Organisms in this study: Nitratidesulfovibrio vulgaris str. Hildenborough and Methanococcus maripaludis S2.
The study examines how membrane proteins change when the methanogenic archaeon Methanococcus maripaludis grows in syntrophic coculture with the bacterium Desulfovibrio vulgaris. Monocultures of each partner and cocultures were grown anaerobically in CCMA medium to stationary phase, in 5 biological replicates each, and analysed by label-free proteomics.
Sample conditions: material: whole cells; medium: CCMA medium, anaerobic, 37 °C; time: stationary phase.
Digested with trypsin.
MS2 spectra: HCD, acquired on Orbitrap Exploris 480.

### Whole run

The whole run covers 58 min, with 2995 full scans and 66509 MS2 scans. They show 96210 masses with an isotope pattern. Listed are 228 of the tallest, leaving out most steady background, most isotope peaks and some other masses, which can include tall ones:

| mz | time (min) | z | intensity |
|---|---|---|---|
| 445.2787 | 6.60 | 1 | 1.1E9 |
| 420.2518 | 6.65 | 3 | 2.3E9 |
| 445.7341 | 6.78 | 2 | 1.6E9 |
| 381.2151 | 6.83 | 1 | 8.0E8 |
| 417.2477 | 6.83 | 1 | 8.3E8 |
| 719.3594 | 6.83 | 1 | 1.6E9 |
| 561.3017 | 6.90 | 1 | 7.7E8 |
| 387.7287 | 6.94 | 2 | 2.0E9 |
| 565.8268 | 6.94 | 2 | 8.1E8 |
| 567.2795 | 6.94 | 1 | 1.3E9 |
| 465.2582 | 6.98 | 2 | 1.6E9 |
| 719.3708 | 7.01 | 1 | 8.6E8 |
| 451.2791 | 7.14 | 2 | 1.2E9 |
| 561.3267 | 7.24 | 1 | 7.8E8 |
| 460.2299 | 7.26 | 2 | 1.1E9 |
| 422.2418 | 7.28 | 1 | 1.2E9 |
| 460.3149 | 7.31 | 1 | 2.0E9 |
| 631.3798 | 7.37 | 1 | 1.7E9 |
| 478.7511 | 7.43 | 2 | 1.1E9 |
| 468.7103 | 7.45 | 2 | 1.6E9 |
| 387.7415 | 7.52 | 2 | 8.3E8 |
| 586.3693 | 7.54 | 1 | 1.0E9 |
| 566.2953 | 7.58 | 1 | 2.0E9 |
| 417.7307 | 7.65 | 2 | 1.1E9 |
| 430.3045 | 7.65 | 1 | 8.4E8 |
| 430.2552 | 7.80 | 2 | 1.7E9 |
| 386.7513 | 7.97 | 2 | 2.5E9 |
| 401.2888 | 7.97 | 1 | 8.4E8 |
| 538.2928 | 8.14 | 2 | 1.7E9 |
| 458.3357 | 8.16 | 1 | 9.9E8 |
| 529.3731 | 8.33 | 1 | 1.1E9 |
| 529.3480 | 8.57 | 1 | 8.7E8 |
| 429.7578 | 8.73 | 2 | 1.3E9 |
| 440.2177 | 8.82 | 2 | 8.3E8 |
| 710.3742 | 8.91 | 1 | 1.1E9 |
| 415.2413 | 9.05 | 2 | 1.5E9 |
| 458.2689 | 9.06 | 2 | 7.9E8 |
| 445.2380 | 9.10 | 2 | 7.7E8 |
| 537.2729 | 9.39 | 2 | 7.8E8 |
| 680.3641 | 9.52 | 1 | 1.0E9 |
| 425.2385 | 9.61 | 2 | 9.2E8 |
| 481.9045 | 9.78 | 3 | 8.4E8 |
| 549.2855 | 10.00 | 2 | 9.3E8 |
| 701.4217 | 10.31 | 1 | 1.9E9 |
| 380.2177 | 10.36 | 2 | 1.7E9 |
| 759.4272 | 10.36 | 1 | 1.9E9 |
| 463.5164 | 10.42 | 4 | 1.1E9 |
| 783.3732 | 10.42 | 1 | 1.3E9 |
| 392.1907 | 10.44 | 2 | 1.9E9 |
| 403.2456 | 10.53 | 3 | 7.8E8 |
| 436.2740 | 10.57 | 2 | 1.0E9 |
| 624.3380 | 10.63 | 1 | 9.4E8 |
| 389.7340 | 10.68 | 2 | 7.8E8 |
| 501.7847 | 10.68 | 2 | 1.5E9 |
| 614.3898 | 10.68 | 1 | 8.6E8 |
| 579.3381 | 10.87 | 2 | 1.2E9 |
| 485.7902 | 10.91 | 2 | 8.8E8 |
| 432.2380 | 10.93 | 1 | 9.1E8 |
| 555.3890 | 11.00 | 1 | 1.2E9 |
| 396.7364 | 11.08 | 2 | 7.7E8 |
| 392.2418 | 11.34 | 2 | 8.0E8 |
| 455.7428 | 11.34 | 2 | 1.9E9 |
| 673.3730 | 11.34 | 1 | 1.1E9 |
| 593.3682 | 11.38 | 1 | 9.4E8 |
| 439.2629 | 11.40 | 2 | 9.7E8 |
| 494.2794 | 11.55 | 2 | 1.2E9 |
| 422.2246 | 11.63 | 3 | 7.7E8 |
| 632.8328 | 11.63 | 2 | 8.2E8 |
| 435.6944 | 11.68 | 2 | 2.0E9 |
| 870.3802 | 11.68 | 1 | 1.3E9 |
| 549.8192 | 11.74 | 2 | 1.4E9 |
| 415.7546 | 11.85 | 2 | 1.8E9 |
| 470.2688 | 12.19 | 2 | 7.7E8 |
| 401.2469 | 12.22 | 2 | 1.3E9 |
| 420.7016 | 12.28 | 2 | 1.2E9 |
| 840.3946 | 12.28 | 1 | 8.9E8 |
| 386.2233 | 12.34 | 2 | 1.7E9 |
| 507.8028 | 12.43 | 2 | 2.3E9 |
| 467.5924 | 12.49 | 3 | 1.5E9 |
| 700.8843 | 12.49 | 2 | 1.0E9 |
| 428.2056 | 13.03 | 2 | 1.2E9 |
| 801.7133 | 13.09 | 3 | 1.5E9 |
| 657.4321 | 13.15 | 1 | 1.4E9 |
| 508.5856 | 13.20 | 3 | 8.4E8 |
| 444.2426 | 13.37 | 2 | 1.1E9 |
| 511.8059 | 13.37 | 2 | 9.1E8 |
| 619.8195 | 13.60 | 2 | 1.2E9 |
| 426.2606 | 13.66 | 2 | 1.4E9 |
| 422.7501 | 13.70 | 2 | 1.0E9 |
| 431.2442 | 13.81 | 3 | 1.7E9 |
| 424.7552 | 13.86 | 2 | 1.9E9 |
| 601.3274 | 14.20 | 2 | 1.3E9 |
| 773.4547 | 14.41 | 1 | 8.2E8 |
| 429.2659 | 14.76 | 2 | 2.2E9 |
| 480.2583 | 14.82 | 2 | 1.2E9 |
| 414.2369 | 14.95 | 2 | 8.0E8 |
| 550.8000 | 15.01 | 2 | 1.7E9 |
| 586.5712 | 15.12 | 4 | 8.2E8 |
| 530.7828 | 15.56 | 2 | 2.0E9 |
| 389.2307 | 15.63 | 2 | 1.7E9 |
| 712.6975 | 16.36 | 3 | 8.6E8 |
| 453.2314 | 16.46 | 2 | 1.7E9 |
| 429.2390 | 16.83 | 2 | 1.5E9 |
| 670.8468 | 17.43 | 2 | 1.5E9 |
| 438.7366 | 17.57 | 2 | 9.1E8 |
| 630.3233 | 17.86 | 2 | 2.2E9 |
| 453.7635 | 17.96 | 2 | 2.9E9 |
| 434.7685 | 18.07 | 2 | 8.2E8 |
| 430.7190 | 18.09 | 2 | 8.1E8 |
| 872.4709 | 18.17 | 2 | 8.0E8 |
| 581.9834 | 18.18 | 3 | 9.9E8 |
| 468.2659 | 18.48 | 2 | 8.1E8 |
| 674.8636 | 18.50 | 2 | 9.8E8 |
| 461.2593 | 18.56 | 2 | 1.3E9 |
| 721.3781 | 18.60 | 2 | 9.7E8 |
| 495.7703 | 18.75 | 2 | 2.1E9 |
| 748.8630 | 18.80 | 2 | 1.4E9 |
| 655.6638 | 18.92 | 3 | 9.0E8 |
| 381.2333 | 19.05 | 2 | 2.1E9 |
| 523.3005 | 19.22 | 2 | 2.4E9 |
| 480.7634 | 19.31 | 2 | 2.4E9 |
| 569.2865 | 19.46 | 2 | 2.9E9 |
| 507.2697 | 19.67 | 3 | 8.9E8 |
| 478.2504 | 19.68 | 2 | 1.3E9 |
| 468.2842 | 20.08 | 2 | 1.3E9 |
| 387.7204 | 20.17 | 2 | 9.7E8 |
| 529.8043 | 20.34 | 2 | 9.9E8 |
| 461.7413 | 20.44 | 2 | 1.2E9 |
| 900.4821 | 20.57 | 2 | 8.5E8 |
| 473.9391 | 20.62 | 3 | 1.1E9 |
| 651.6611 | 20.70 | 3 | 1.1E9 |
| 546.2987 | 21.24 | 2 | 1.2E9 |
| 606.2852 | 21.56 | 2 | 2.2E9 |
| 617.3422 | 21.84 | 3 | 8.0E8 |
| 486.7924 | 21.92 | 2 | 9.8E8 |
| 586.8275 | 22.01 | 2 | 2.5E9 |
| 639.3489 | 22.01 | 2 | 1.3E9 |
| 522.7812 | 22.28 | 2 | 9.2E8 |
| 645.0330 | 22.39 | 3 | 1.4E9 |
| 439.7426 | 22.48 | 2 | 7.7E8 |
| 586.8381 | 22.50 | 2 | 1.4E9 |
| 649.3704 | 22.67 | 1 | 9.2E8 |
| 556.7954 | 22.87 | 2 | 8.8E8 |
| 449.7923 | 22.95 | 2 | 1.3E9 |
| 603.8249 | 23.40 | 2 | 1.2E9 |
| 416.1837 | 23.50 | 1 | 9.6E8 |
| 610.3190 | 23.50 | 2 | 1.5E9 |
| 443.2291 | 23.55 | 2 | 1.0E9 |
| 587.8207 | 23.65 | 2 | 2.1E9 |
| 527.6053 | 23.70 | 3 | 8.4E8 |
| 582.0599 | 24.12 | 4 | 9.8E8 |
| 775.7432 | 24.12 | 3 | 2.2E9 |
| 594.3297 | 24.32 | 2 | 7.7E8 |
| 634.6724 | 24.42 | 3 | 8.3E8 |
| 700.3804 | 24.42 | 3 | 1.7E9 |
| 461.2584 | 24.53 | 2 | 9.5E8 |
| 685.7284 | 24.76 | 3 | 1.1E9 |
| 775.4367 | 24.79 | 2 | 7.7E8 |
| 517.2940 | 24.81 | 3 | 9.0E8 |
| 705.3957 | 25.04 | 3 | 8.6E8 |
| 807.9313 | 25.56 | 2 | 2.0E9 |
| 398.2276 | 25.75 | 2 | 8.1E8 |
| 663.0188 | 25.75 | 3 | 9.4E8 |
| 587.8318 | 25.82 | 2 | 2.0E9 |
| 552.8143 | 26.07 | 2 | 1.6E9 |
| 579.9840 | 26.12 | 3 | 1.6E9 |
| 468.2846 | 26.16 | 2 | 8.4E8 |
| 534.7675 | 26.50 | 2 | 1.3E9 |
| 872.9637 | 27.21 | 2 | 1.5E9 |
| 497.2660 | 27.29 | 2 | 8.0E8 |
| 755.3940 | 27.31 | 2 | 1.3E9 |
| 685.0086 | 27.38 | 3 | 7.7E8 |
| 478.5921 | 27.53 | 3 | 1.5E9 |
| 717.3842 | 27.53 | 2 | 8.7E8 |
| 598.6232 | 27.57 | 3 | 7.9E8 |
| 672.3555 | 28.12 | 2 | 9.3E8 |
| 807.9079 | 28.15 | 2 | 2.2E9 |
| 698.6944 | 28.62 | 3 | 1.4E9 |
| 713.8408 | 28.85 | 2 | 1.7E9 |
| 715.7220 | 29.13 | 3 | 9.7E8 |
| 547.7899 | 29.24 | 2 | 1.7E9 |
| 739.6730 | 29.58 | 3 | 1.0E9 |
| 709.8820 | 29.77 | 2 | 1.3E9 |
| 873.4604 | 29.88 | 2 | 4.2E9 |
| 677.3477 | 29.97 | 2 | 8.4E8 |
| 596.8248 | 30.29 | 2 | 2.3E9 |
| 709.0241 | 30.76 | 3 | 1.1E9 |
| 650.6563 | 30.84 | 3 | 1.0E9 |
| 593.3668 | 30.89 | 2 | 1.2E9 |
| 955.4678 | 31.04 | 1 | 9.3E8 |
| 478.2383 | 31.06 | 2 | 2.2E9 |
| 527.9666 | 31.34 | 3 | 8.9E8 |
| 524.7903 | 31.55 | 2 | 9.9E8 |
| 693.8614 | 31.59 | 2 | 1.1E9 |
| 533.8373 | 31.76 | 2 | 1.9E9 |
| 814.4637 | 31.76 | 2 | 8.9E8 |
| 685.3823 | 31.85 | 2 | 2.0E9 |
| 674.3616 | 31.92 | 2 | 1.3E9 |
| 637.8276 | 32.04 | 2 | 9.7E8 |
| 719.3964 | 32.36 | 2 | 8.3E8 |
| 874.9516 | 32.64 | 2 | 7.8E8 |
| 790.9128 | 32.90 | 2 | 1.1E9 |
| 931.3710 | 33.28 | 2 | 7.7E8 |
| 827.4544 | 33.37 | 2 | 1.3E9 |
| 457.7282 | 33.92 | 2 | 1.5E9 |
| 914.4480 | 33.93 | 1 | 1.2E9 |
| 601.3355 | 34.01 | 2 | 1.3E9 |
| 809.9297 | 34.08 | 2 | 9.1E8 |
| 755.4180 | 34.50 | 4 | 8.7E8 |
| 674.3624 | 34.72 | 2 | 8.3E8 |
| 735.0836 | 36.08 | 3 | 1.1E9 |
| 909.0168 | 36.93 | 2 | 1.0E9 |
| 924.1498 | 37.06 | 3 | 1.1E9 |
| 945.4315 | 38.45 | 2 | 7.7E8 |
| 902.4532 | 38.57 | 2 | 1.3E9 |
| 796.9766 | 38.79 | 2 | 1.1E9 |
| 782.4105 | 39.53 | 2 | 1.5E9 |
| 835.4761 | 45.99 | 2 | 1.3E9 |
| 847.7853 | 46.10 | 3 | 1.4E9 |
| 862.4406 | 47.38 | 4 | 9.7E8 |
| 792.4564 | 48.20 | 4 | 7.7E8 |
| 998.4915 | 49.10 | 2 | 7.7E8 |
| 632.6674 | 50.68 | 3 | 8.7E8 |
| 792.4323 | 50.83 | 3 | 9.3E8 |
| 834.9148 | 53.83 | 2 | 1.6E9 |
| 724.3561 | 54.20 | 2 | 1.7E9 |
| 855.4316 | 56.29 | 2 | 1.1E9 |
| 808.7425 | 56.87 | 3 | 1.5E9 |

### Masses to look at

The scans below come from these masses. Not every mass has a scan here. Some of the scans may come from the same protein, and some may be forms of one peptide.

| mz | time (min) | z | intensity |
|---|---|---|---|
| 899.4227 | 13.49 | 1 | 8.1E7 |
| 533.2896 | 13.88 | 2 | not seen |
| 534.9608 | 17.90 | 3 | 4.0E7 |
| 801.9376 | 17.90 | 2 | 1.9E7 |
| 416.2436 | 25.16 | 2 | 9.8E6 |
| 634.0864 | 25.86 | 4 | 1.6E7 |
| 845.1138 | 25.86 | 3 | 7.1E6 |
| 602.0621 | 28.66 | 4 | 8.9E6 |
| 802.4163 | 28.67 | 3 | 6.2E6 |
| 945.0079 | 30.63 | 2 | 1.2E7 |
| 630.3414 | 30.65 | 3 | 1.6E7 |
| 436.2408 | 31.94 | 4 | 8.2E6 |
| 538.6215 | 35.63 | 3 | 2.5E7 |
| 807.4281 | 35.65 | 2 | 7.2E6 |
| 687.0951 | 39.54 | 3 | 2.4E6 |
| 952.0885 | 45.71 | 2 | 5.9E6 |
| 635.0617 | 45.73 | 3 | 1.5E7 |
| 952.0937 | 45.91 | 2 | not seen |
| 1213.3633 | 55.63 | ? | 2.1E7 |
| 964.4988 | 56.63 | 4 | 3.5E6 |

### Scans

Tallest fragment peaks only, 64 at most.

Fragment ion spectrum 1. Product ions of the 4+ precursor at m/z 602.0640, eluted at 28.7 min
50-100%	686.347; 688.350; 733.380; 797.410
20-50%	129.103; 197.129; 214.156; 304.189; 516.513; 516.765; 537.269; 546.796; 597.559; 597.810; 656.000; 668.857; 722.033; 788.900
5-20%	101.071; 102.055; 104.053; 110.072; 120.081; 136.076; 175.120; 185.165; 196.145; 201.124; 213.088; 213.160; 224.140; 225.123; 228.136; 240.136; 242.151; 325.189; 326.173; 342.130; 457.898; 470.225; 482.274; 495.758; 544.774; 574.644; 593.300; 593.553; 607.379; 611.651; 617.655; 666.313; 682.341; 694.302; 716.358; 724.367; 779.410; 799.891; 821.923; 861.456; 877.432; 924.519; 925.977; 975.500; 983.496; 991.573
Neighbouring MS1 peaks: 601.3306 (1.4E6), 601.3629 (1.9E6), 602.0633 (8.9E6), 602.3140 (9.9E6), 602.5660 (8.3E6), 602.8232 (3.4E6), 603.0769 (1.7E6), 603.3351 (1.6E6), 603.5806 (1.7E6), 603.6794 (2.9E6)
Peptide call: QLTPDEKQEMLEQIDLYRR (99%)
Interpreted peaks: 688.350 is y16³⁺ | 797.410 is y12²⁺ | 733.380 is y11²⁺ | 668.857 is y10²⁺ | 597.810 is p-NH3⁴⁺ | 597.559 is p-H2O⁴⁺ | 546.796 is y8²⁺ | 722.033 is y17³⁺ | 516.513 is y16⁴⁺ | 304.189 is y4²⁺ | 516.765 is y16⁴⁺ iso1 | 788.900 is y12-NH3²⁺ | 214.156 is a2 | 537.269 is b5-H2O | 656.000 is y15³⁺ | 175.120 is y1 | 617.655 is y14³⁺ | 983.496 is y15²⁺ | 861.456 is y13²⁺ | 925.977 is y14²⁺ | 101.071 is a1 | 326.173 is b3-NH3 | 325.189 is b3-H2O | 482.274 is y7²⁺ | 136.076 is Y immonium | 666.313 is b6-H2O | 104.053 is M immonium | 213.088 is PD internal | 224.140 is b2-H2O | 242.151 is b2 | 574.644 is y13³⁺ | 102.055 is E immonium | 724.367 is y11-H2O²⁺ | 342.130 is PDE internal | 225.123 is b2-NH3 | 470.225 is PDEK internal

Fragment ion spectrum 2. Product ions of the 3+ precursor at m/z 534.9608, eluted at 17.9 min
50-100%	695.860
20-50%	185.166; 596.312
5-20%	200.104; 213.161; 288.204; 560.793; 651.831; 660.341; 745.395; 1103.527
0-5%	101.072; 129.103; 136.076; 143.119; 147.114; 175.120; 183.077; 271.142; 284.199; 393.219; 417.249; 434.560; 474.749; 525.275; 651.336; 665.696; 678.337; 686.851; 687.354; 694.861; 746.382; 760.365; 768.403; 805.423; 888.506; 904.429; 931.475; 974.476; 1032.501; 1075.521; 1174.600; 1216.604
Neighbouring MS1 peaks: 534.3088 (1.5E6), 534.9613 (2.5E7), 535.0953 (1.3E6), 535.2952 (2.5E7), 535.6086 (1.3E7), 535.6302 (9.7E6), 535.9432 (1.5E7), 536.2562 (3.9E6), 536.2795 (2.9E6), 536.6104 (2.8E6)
Peptide call: LVAQAATYPRDELR (99%)
Interpreted peaks: 695.860 is y12²⁺ | 185.166 is a2 | 596.312 is y10²⁺ | 660.341 is y11²⁺ | 745.395 is y13²⁺ | 213.161 is b2 | 288.204 is y2 | 560.793 is y9²⁺ | 651.831 is y11-NH3²⁺ | 200.104 is AQ internal | 175.120 is y1 | 768.403 is y6-NH3 | 417.249 is y3 | 525.275 is y8²⁺ | 271.142 is AQA internal | 1174.600 is y10-NH3 | 474.749 is y7²⁺ | 931.475 is y7-NH3 | 651.336 is y11-H2O²⁺ | 393.219 is y6²⁺ | 136.076 is Y immonium | 686.851 is y12-H2O²⁺ | 101.072 is Q immonium | 284.199 is b3

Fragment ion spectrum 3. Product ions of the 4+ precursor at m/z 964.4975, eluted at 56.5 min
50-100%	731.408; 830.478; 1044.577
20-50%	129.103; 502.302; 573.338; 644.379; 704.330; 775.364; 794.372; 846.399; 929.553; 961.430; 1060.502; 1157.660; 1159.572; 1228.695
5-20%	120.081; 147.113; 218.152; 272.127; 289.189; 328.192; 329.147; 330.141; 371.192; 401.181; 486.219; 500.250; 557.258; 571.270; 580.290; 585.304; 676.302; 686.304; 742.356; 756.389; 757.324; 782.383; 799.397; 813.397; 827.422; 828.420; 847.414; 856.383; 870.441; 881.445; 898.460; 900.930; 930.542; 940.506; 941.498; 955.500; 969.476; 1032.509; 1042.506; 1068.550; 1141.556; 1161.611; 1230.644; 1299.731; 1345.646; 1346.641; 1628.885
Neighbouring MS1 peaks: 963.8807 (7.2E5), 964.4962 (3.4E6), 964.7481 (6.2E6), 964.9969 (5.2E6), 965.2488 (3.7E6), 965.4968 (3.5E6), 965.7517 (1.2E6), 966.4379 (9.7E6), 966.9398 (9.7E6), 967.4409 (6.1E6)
Peptide call: no peptide assigned

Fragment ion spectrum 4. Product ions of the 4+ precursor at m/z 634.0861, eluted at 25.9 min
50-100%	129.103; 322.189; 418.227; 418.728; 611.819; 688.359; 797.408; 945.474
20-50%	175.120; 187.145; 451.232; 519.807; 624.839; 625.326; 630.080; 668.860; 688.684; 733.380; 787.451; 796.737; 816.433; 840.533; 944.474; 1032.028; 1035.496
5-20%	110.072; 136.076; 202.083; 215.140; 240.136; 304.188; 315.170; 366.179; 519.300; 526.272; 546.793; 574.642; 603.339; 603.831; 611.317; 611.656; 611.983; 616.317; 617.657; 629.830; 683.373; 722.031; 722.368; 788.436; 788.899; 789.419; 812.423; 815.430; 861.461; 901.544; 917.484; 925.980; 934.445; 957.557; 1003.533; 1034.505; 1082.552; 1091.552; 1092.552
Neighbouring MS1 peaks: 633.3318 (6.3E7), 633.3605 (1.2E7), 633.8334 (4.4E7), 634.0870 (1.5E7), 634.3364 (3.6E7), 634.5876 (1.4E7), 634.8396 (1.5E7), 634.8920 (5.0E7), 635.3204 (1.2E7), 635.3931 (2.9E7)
Against scan 1, the neutral mass is about 128.09 Da heavier. Recurring here: that scan's y11²⁺, y12²⁺, y13²⁺, y13³⁺, y14²⁺, y14³⁺, y16³⁺ and y17³⁺.
Peptide call: KQLTPDEKQEMLEQIDLYRR (99%)
Interpreted peaks: 688.359 is y16³⁺ | 797.408 is y12²⁺ | 733.380 is y11²⁺ | 175.120 is y1 | 1032.028 is y16²⁺ | 668.860 is y10²⁺ | 630.080 is p-NH3⁴⁺ iso1 | 788.899 is y12-NH3²⁺ | 629.830 is p-NH3⁴⁺ | 683.373 is b6 | 603.339 is y9²⁺ | 722.368 is y17³⁺ iso1 | 304.188 is y4²⁺ | 240.136 is b2-NH3 | 617.657 is y14³⁺ | 722.031 is y17³⁺ | 1082.552 is y17²⁺ | 812.423 is b7 | 546.793 is y8²⁺ | 574.642 is y13³⁺ | 861.461 is y13²⁺ | 925.980 is y14²⁺ | 526.272 is b9-NH3²⁺ | 136.076 is Y immonium

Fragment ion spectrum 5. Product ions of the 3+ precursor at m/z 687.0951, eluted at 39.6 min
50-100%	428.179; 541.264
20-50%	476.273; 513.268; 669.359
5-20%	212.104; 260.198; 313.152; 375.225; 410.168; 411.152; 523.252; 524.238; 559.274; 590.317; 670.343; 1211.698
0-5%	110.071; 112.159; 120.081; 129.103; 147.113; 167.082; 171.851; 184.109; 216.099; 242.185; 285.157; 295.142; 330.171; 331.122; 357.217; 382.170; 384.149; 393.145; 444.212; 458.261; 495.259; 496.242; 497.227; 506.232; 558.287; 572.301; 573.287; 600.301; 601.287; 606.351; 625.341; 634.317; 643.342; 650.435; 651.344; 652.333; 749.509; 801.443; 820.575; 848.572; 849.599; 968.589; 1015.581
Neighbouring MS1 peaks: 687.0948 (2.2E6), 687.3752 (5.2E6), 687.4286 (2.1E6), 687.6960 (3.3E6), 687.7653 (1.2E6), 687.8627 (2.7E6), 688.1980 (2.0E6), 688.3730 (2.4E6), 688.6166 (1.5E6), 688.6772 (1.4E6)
Peptide call: RALVPLVVPVTLLNHYVR (90%)
Interpreted peaks: 1211.698 is y10 | 749.509 is b7 | 848.572 is b8 | 650.435 is b6 | 606.351 is y10²⁺ | 1015.581 is y8 | 801.443 is y6 | 110.071 is H immonium

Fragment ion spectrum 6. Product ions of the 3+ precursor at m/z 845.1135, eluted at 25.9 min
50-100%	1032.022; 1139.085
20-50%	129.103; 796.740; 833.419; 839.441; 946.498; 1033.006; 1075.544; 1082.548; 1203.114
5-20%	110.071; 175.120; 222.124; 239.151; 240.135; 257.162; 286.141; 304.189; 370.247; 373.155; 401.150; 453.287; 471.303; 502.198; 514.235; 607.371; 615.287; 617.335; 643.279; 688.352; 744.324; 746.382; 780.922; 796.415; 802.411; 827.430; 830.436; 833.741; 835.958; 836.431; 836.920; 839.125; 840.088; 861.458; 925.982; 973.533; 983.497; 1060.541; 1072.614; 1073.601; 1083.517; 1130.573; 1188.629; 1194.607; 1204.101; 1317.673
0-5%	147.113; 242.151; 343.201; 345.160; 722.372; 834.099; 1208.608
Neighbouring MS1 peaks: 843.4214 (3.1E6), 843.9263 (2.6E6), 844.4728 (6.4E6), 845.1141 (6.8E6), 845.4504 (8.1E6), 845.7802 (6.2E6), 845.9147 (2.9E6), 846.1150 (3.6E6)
Same neutral mass as scan 4, at another charge and at about the same time. The peaks in common include that scan's y1, y4²⁺, y13²⁺, y14²⁺, y16²⁺ and y17²⁺.
Peptide call: KQLTPDEKQEMLEQIDLYRR (90%)
Interpreted peaks: 1032.022 is y16²⁺ | 1139.085 is y18²⁺ | 1082.548 is y17²⁺ | 839.441 is p-NH3³⁺ | 1203.114 is y19²⁺ | 925.982 is y14²⁺ | 1194.607 is y19-NH3²⁺ | 240.135 is b2-NH3 | 304.189 is y4²⁺ | 802.411 is y19³⁺ | 607.371 is y4 | 175.120 is y1 | 239.151 is b2-H2O | 453.287 is b4-H2O | 370.247 is b3 | 1130.573 is y18-NH3²⁺ | 257.162 is b2 | 861.458 is y13²⁺ | 983.497 is y15²⁺ | 242.151 is QL internal | 343.201 is QLT internal

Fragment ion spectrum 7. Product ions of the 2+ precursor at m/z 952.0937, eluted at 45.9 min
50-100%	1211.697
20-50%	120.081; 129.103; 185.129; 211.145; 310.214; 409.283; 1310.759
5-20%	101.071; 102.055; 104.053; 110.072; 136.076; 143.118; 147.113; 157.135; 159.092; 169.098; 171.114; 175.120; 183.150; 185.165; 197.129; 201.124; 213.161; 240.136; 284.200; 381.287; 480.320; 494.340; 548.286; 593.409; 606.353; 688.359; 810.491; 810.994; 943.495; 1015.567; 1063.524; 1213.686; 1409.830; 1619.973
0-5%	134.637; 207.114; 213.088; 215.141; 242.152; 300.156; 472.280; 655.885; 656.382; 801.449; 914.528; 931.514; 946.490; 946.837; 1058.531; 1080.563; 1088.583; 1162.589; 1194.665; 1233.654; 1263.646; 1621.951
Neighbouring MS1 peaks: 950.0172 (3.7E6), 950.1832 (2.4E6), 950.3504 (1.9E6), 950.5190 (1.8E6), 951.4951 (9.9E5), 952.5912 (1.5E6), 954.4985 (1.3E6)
Compared with scan 5, this peptide measures about 156.09 Da lighter. Recurring here: scan 5's y6, y8, y10 and y10²⁺. Shifted by that mass: scan 5's b6 to 494.340 (b5 here), b7 to 593.409 (b6 here).
Peptide call: ALVPLVVPVTLLNHYVR (90%)
Interpreted peaks: 1211.697 is y10 | 310.214 is LVP internal | 409.283 is VPLV internal | 1310.759 is y11 | 211.145 is PL internal | 185.129 is b2 | 593.409 is b6 | 136.076 is Y immonium | 110.072 is H immonium | 1619.973 is y14 | 810.994 is y14²⁺ iso1 | 810.491 is y14²⁺ | 175.120 is y1 | 183.150 is PL-CO internal | 157.135 is a2 | 606.353 is y10²⁺ | 494.340 is b5 | 284.200 is b3 | 201.124 is VT internal | 1409.830 is y12 | 185.165 is LV-CO internal | 688.359 is y5 | 1015.567 is y8 | 213.161 is LV internal | 197.129 is VP internal | 656.382 is y11²⁺ iso1 | 655.885 is y11²⁺ | 215.141 is TL internal | 801.449 is y6 | 1194.665 is y10-NH3 | 914.528 is y7

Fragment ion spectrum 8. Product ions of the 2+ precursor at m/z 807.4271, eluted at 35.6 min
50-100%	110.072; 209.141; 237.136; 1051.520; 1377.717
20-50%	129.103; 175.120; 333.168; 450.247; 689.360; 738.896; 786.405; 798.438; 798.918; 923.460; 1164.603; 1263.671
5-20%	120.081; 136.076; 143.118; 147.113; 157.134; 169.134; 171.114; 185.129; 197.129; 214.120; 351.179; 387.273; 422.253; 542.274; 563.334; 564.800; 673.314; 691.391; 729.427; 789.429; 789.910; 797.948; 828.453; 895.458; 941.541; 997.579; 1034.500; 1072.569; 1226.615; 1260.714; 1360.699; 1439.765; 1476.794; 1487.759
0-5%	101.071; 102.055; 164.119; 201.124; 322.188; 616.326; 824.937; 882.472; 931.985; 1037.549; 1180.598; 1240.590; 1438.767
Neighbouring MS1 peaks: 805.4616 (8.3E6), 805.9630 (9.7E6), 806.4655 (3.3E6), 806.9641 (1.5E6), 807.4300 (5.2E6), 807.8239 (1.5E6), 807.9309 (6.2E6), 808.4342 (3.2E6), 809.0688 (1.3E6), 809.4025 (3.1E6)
Peptide call: HVNVLQHIMGYFR (99%)
Interpreted peaks: 1377.717 is y11 | 209.141 is a2 | 110.072 is H immonium | 237.136 is b2 | 1051.520 is y8 | 1164.603 is y9 | 923.460 is y7 | 450.247 is b4 | 175.120 is y1 | 798.918 is p-NH3²⁺ | 689.360 is y11²⁺ | 786.405 is y6 | 1263.671 is y10 | 333.168 is b3-H2O | 738.896 is y12²⁺ | 673.314 is y5 | 563.334 is b5 | 1476.794 is y12 | 351.179 is b3 | 691.391 is b6 | 542.274 is y4 | 422.253 is a4 | 120.081 is F immonium | 136.076 is Y immonium | 828.453 is b7 | 1360.699 is y11-NH3 | 214.120 is VN internal | 941.541 is b8 | 1034.500 is y8-NH3 | 1072.569 is b9 | 101.071 is Q immonium | 322.188 is y2

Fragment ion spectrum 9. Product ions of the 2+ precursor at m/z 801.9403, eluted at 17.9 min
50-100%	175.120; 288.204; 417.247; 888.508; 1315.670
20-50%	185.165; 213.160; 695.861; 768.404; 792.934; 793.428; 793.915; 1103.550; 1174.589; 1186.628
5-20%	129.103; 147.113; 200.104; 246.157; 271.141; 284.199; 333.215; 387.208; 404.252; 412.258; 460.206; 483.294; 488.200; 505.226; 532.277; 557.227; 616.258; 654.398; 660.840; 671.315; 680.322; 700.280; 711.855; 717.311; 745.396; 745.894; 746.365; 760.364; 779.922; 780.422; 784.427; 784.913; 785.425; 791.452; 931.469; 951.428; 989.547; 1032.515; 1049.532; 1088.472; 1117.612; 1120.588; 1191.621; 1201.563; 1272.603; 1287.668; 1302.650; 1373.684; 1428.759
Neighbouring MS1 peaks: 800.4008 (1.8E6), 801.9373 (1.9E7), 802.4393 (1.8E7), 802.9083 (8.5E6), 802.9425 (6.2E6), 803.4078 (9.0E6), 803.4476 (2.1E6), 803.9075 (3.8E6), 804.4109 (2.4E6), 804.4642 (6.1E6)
Same neutral mass as scan 2, at another charge and at about the same time. Shared peaks include that scan's b2, b3, y1, y2, y3, y12²⁺ and y13²⁺.
Peptide call: LVAQAATYPRDELR (99%)
Interpreted peaks: 288.204 is y2 | 1315.670 is b12 | 417.247 is y3 | 175.120 is y1 | 1186.628 is b11 | 793.428 is p-NH3²⁺ | 213.160 is b2 | 185.165 is a2 | 768.404 is y6-NH3 | 1103.550 is y9-NH3 | 695.861 is y12²⁺ | 1174.589 is y10-NH3 | 792.934 is p-H2O²⁺ | 1032.515 is y8-NH3 | 785.425 is y6 | 1428.759 is b13 | 200.104 is AQ internal | 931.469 is y7-NH3 | 1373.684 is y12-NH3 | 284.199 is b3 | 1287.668 is a12 | 271.141 is AQA internal | 483.294 is b5 | 412.258 is b4 | 532.277 is y4 | 1120.588 is y9 | 1191.621 is y10 | 1049.532 is y8 | 1302.650 is y11-NH3 | 745.894 is y13²⁺ iso1 | 745.396 is y13²⁺

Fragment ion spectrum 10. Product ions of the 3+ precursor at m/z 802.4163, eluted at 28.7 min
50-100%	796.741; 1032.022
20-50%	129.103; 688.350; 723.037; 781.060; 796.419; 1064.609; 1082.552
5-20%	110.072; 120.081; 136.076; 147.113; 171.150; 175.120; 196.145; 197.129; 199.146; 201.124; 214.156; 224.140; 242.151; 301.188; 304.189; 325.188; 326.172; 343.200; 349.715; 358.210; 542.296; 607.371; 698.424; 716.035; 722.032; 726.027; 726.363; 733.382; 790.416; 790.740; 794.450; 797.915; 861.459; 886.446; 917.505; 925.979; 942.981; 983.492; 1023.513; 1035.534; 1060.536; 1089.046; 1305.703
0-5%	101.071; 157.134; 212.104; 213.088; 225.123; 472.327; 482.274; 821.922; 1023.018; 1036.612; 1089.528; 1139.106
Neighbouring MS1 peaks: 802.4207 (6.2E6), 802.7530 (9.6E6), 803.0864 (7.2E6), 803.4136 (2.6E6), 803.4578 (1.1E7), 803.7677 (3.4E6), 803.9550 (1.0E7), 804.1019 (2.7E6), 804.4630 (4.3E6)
Same neutral mass as scan 1, at another charge and at about the same time. Recurring here: that scan's y4²⁺, y7²⁺, y11²⁺, y13²⁺, y14²⁺, y15²⁺, y16³⁺ and y17³⁺.
Peptide call: QLTPDEKQEMLEQIDLYRR (99%)
Interpreted peaks: 796.741 is p-NH3³⁺ | 1032.022 is y16²⁺ | 1082.552 is y17²⁺ | 688.350 is y16³⁺ | 925.979 is y14²⁺ | 214.156 is a2 | 242.151 is b2 | 175.120 is y1 | 722.032 is y17³⁺ | 304.189 is y4²⁺ | 343.200 is b3 | 983.492 is y15²⁺ | 861.459 is y13²⁺ | 607.371 is y4 | 325.188 is b3-H2O | 326.172 is b3-NH3 | 224.140 is b2-H2O | 1023.513 is y16-NH3²⁺ | 136.076 is Y immonium | 733.382 is y11²⁺ | 225.123 is b2-NH3 | 101.071 is a1 | 213.088 is PD internal | 482.274 is y7²⁺ | 1023.018 is y16-H2O²⁺

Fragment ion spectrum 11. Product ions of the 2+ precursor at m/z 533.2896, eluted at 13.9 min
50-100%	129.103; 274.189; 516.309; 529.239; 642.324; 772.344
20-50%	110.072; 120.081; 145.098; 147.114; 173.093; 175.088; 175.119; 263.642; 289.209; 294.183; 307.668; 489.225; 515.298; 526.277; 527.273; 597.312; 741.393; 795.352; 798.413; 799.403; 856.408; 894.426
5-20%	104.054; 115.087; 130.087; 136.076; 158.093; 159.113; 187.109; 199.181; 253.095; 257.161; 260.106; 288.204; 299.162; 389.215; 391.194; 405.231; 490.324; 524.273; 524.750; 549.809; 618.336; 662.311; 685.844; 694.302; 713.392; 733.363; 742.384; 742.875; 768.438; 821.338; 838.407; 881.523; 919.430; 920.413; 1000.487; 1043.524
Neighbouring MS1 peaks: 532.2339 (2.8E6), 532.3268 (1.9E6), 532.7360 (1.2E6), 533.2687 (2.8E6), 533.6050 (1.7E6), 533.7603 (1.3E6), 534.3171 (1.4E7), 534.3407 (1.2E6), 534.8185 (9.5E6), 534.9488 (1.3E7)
Peptide call: no reliable match

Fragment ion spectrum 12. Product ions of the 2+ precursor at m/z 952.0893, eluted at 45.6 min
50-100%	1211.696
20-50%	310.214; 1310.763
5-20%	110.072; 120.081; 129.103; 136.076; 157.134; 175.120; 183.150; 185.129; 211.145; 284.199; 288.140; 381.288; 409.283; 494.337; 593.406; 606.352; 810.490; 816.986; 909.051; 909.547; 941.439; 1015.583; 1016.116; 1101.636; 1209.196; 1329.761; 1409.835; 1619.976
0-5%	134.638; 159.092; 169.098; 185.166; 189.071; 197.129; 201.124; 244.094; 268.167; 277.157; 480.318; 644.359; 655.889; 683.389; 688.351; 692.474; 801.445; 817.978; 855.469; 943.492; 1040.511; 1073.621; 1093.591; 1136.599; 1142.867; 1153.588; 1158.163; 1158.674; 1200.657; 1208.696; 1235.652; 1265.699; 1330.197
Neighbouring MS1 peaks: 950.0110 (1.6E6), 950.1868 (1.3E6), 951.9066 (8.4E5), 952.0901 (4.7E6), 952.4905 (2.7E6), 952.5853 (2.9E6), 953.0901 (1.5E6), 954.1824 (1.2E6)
Same precursor as scan 7 and at about the same time. The peaks in common include scan 7's y8, y10, y10²⁺, y11, y11²⁺, y12, y14 and y14²⁺.
Peptide call: ALVPLVVPVTLLNHYVR (99%)
Interpreted peaks: 1211.696 is y10 | 310.214 is LVP internal | 1310.763 is y11 | 409.283 is VPLV internal | 211.145 is PL internal | 810.490 is y14²⁺ | 185.129 is b2 | 593.406 is b6 | 1619.976 is y14 | 606.352 is y10²⁺ | 494.337 is b5 | 1409.835 is y12 | 136.076 is Y immonium | 1015.583 is y8 | 175.120 is y1 | 183.150 is PL-CO internal | 157.134 is a2 | 110.072 is H immonium | 284.199 is b3 | 655.889 is y11²⁺ | 197.129 is VP internal | 801.445 is y6 | 692.474 is b7 | 201.124 is VT internal | 688.351 is y5

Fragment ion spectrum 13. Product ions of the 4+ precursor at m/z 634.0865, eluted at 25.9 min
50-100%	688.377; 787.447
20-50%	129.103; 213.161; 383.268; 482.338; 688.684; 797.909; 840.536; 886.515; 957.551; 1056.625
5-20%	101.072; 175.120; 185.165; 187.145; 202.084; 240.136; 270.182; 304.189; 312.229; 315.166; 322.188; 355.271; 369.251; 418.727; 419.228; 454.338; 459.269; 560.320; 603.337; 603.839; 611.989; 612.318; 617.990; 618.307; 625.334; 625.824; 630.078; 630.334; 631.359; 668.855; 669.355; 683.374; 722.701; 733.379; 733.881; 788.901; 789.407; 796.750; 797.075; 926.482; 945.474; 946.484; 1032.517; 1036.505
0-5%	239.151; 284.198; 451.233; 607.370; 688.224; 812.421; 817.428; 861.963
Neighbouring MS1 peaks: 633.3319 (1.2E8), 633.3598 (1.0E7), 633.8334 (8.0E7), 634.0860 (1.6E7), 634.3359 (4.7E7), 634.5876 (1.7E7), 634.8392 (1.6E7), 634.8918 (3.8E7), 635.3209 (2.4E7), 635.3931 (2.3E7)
The same precursor as scan 4 and at about the same time. The peaks in common include that scan's b6, b7, y1, y4²⁺, y9²⁺, y10²⁺ and y11²⁺.
Peptide call: KQLTPDEKQEMLEQIDLYRR (90%)
Interpreted peaks: 733.881 is y11²⁺ iso1 | 733.379 is y11²⁺ | 175.120 is y1 | 683.374 is b6 | 789.407 is y12-NH3²⁺ iso1 | 669.355 is y10²⁺ iso1 | 603.839 is y9²⁺ iso1 | 240.136 is b2-NH3 | 788.901 is y12-NH3²⁺ | 304.189 is y4²⁺ | 668.855 is y10²⁺ | 101.072 is Q immonium | 603.337 is y9²⁺ | 812.421 is b7 | 607.370 is y4 | 239.151 is b2-H2O
Another precursor seems to contribute: LVVAVVGATGAVGR (2+, m/z 634.89): 213.161 is b2 | 312.229 is b3 | 383.268 is b4 | 459.269 is y5 | 482.338 is b5 | 560.320 is y6 | 631.359 is y7 | 688.377 is y8 | 787.447 is y9 | 886.515 is y10 | 957.551 is y11 | 1056.625 is y12

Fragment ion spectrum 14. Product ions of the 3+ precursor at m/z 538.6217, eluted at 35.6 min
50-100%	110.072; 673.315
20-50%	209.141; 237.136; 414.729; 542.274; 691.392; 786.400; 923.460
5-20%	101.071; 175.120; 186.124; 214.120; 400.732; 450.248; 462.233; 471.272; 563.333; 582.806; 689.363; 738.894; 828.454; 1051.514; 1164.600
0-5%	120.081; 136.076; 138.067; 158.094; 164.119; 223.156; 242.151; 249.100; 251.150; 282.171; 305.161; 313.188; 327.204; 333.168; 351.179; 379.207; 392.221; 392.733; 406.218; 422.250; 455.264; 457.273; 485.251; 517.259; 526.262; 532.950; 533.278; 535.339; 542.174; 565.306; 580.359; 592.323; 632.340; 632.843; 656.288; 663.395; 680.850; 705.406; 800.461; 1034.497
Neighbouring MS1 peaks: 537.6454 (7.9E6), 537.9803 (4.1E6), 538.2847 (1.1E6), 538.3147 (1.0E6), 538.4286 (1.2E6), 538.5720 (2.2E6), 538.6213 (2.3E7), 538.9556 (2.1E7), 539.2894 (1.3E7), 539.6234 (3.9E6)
The same neutral mass as scan 8, at another charge and at about the same time. The peaks in common include that scan's y4, y5, y6, y7, y8, y9, y11²⁺ and y12²⁺.
Peptide call: HVNVLQHIMGYFR (99%)
Interpreted peaks: 110.072 is H immonium | 673.315 is y5 | 691.392 is b6 | 786.400 is y6 | 414.729 is b7²⁺ | 209.141 is a2 | 542.274 is y4 | 923.460 is y7 | 237.136 is b2 | 450.248 is b4 | 563.333 is b5 | 462.233 is y7²⁺ | 689.363 is y11²⁺ | 214.120 is VN internal | 1051.514 is y8 | 471.272 is b8²⁺ | 101.071 is Q immonium | 186.124 is VN-CO internal | 828.454 is b7 | 738.894 is y12²⁺ | 1164.600 is y9 | 175.120 is y1 | 582.806 is y9²⁺ | 313.188 is VNV internal | 422.250 is a4 | 251.150 is HI internal | 305.161 is y2-NH3 | 663.395 is a6 | 327.204 is NVL internal | 406.218 is b7-NH3²⁺ | 333.168 is b3-H2O | 351.179 is b3 | 120.081 is F immonium | 680.850 is y11-NH3²⁺ | 535.339 is a5 | 282.171 is b5²⁺ | 223.156 is HI-CO internal | 565.306 is b10²⁺ | 656.288 is y5-NH3 | 800.461 is a7 | 485.251 is y3 | 379.207 is LQH internal | 136.076 is Y immonium | 158.094 is y1-NH3 | 632.843 is y10²⁺ iso1 | 526.262 is y8²⁺ | 632.340 is y10²⁺ | 1034.497 is y8-NH3 | 242.151 is LQ internal | 455.264 is NVLQ internal

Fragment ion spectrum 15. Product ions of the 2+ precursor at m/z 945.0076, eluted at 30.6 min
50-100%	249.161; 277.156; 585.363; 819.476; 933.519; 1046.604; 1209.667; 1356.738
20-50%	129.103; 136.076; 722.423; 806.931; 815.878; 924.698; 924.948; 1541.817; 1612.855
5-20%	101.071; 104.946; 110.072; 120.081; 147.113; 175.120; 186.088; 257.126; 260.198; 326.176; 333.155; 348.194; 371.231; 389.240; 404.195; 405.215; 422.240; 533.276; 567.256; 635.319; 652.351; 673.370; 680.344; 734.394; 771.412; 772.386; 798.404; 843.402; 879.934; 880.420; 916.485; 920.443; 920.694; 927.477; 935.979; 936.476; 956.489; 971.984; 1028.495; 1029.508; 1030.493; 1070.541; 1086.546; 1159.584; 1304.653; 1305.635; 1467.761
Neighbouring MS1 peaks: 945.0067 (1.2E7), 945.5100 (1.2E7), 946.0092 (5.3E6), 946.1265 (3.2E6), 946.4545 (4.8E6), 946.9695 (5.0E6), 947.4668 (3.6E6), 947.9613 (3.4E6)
Peptide call: YLAGQFYLNPHPVELK (99%)
Interpreted peaks: 585.363 is y5 | 819.476 is y7 | 249.161 is a2 | 1356.738 is y11 | 1209.667 is y10 | 277.156 is b2 | 1046.604 is y9 | 933.519 is y8 | 136.076 is Y immonium | 129.103 is y1-H2O | 722.423 is y6 | 806.931 is y14²⁺ | 1541.817 is y13 | 1612.855 is y14 | 257.126 is AGQ internal | 680.344 is b6 | 260.198 is y2 | 348.194 is b3 | 1304.653 is b11 | 533.276 is b5 | 147.113 is y1 | 771.412 is y13²⁺ | 389.240 is y3 | 843.402 is b7 | 673.370 is PHPVEL internal | 1070.541 is b9 | 101.071 is Q immonium | 186.088 is GQ internal | 916.485 is y8-NH3 | 652.351 is a6 | 110.072 is H immonium | 405.215 is b4 | 371.231 is y3-H2O | 956.489 is b8 | 404.195 is AGQF internal | 333.155 is GQF internal | 120.081 is F immonium | 1467.761 is y12-NH3 | 734.394 is y12-NH3²⁺

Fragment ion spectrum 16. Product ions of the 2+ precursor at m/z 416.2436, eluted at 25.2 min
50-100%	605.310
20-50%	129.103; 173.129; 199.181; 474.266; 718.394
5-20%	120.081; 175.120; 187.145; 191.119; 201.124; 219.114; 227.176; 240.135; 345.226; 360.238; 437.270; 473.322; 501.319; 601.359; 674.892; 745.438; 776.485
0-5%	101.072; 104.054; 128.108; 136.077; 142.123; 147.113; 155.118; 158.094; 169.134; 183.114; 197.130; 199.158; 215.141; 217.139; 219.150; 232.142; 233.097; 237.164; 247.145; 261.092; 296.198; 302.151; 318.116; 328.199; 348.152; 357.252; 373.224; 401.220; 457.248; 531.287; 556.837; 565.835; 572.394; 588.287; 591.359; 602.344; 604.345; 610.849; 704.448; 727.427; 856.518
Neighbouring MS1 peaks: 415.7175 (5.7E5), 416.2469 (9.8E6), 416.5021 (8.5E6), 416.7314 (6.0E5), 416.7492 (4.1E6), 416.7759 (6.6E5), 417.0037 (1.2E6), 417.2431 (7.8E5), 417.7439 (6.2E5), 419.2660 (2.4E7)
Peptide call: LLMEGLR (99%)
Interpreted peaks: 605.310 is y5 | 199.181 is a2 | 718.394 is y6 | 474.266 is y4 | 345.226 is y3 | 227.176 is b2 | 175.120 is y1 | 104.054 is M immonium | 588.287 is y5-NH3 | 158.094 is y1-NH3 | 261.092 is ME internal | 328.199 is y3-NH3 | 233.097 is ME-CO internal | 318.116 is MEG internal
Another precursor seems to contribute: ITVFAEKPGFVIGRK (4+, m/z 416.25): 147.113 is y1 | 215.141 is b2 | 360.238 is y3 | 473.322 is y4 | 572.394 is y5 | 776.485 is y7

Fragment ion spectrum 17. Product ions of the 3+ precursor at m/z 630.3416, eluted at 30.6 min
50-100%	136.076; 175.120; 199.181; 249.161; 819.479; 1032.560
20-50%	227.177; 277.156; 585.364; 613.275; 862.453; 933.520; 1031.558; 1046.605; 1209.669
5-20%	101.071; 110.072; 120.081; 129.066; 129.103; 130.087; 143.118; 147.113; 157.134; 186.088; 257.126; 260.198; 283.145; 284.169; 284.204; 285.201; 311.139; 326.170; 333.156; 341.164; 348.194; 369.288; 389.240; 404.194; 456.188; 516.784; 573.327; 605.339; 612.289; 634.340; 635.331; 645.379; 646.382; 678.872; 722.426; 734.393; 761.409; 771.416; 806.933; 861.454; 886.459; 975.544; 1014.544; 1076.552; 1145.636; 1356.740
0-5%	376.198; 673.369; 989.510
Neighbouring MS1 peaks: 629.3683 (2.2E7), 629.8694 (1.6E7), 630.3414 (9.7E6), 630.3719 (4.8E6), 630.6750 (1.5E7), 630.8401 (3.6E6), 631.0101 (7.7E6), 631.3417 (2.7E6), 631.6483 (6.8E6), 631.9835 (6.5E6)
The same neutral mass as scan 15, at another charge and at about the same time. The peaks in common include scan 15's y6, y7, y8, y9, y10, y11, y13²⁺ and y14²⁺.
Peptide call: YLAGQFYLNPHPVELK (99%)
Interpreted peaks: 136.076 is Y immonium | 249.161 is a2 | 819.479 is y7 | 585.364 is y5 | 277.156 is b2 | 1046.605 is y9 | 1209.669 is y10 | 933.520 is y8 | 257.126 is AGQ internal | 147.113 is y1 | 129.103 is y1-H2O | 722.426 is y6 | 101.071 is Q immonium | 1356.740 is y11 | 186.088 is GQ internal | 260.198 is y2 | 806.933 is y14²⁺ | 110.072 is H immonium | 311.139 is FY internal | 283.145 is FY-CO internal | 404.194 is AGQF internal | 678.872 is y11²⁺ | 120.081 is F immonium | 333.156 is GQF internal | 771.416 is y13²⁺ | 348.194 is b3 | 129.066 is AG internal | 734.393 is y12-NH3²⁺ | 605.339 is y10²⁺ | 130.087 is y1-NH3 | 326.170 is PVE internal | 389.240 is y3 | 673.369 is PHPVEL internal

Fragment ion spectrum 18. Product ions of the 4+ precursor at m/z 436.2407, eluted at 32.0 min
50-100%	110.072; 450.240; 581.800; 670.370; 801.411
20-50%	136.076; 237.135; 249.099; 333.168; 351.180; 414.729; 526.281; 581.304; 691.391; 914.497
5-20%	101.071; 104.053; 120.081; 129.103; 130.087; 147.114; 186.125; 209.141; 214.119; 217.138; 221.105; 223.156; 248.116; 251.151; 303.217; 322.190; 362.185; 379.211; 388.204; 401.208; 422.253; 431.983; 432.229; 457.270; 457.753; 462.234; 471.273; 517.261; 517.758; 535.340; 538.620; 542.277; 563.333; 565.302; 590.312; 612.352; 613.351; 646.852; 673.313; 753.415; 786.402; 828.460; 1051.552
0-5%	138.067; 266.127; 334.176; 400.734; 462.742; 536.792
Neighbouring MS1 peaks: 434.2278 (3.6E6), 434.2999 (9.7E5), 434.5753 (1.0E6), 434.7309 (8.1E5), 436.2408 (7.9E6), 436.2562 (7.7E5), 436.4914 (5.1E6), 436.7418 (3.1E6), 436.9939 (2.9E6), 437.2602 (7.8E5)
Relative to scan 14, the neutral mass is about 128.09 Da heavier. Recurring here: that scan's b2, b3, b5, b6, b7, b7²⁺, b8²⁺ and b10²⁺. Shifted by that mass: that scan's y1 to 303.217 (y2 here), y3 to 613.351 (y4 here), y4 to 670.370 (y5 here), y5 to 801.411 (y6 here), y6 to 914.497 (y7 here).
Peptide call: HVNVLQHIMGYFRK (99%)
Interpreted peaks: 110.072 is H immonium | 801.411 is y6 | 581.800 is y9-NH3²⁺ | 670.370 is y5 | 526.281 is y8²⁺ | 351.180 is b3 | 414.729 is b7²⁺ | 136.076 is Y immonium | 914.497 is y7 | 333.168 is b3-H2O | 237.135 is b2 | 691.391 is b6 | 209.141 is a2 | 563.333 is b5 | 223.156 is HI-CO internal | 101.071 is Q immonium | 646.852 is y10²⁺ | 104.053 is M immonium | 590.312 is y9²⁺ | 251.151 is HI internal | 613.351 is y4 | 379.211 is LQH internal | 471.273 is b8²⁺ | 565.302 is b10²⁺ | 120.081 is F immonium | 129.103 is y1-H2O | 303.217 is y2 | 147.114 is y1 | 457.753 is y7²⁺ | 186.125 is VN-CO internal | 431.983 is p-NH3⁴⁺ | 214.119 is VN internal | 432.229 is p-NH3⁴⁺ iso1 | 401.208 is y6²⁺ | 130.087 is y1-NH3 | 1051.552 is y8 | 828.460 is b7 | 535.340 is a5 | 753.415 is y12²⁺ | 266.127 is QH internal | 536.792 is b9²⁺

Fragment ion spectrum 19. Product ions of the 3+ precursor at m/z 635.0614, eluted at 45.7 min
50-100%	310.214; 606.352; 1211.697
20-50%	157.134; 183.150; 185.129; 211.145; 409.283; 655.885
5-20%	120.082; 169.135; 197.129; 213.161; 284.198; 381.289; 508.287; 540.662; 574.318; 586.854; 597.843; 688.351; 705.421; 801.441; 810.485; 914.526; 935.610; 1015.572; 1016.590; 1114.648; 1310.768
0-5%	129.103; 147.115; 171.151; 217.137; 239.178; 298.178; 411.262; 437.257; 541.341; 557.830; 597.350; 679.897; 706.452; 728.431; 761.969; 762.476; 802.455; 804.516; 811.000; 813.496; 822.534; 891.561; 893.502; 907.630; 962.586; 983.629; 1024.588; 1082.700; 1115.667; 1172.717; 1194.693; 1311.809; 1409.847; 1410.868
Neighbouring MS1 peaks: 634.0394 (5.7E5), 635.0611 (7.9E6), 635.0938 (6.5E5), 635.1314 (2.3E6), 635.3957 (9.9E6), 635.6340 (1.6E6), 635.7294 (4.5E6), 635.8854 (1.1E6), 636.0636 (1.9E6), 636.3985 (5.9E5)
Same neutral mass as scan 12, at another charge and at about the same time. Recurring here: that scan's y6, y8, y10, y10²⁺, y11, y11²⁺, y12 and y14²⁺.
Peptide call: ALVPLVVPVTLLNHYVR (99%)
Interpreted peaks: 606.352 is y10²⁺ | 1211.697 is y10 | 310.214 is LVP internal | 185.129 is b2 | 211.145 is PL internal | 183.150 is PL-CO internal | 157.134 is a2 | 655.885 is y11²⁺ | 409.283 is VPLV internal | 540.662 is y14³⁺ | 1015.572 is y8 | 705.421 is y12²⁺ | 688.351 is y5 | 1310.768 is y11 | 801.441 is y6 | 810.485 is y14²⁺ | 597.843 is y10-NH3²⁺ | 284.198 is b3 | 508.287 is y8²⁺ | 1114.648 is y9 | 169.135 is VP-CO internal | 197.129 is VP internal | 213.161 is LV internal | 914.526 is y7 | 574.318 is y4 | 597.350 is y10-H2O²⁺ | 762.476 is y13²⁺ iso1 | 1409.847 is y12 | 437.257 is y3 | 557.830 is y9²⁺ | 761.969 is y13²⁺ | 411.262 is PVTL internal | 298.178 is PVT internal

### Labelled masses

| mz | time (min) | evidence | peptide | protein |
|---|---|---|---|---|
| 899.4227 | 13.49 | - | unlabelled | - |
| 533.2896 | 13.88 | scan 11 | unlabelled | - |
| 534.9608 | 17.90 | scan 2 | LVAQAATYPRDELR | DUF1722 domain-containing protein (Q726Y0) |
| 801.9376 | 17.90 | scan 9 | LVAQAATYPRDELR | DUF1722 domain-containing protein (Q726Y0) |
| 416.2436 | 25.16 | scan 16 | LLMEGLR | DUF1722 domain-containing protein (Q726Y0) |
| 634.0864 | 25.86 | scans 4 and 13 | KQLTPDEKQEMLEQIDLYRR | DUF1722 domain-containing protein (Q726Y0) |
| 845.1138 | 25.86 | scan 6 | KQLTPDEKQEMLEQIDLYRR | DUF1722 domain-containing protein (Q726Y0) |
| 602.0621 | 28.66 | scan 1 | QLTPDEKQEMLEQIDLYRR | DUF1722 domain-containing protein (Q726Y0) |
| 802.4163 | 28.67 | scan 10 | QLTPDEKQEMLEQIDLYRR | DUF1722 domain-containing protein (Q726Y0) |
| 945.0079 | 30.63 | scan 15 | YLAGQFYLNPHPVELK | DUF1722 domain-containing protein (Q726Y0) |
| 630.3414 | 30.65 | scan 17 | YLAGQFYLNPHPVELK | DUF1722 domain-containing protein (Q726Y0) |
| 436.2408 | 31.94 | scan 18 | HVNVLQHIMGYFRK | DUF1722 domain-containing protein (Q726Y0) |
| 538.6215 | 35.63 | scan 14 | HVNVLQHIMGYFR | DUF1722 domain-containing protein (Q726Y0) |
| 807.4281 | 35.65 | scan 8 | HVNVLQHIMGYFR | DUF1722 domain-containing protein (Q726Y0) |
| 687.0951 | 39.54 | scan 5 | RALVPLVVPVTLLNHYVR | DUF1722 domain-containing protein (Q726Y0) |
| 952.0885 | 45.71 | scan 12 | ALVPLVVPVTLLNHYVR | DUF1722 domain-containing protein (Q726Y0) |
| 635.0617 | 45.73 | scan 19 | ALVPLVVPVTLLNHYVR | DUF1722 domain-containing protein (Q726Y0) |
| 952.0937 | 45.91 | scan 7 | ALVPLVVPVTLLNHYVR | DUF1722 domain-containing protein (Q726Y0) |
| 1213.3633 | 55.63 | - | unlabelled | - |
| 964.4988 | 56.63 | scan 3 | unlabelled | - |

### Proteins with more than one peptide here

- Scans 1, 2, 4, 5, 6, 7, 8, 9, 10, 12, 13, 14, 15, 16, 17, 18 and 19: 9 peptides of DUF1722 domain-containing protein (DVU_2976, Q726Y0, Nitratidesulfovibrio vulgaris). These scans cover residues 262-275, 281-287, 295-344 and 350-365 of its 370 residues.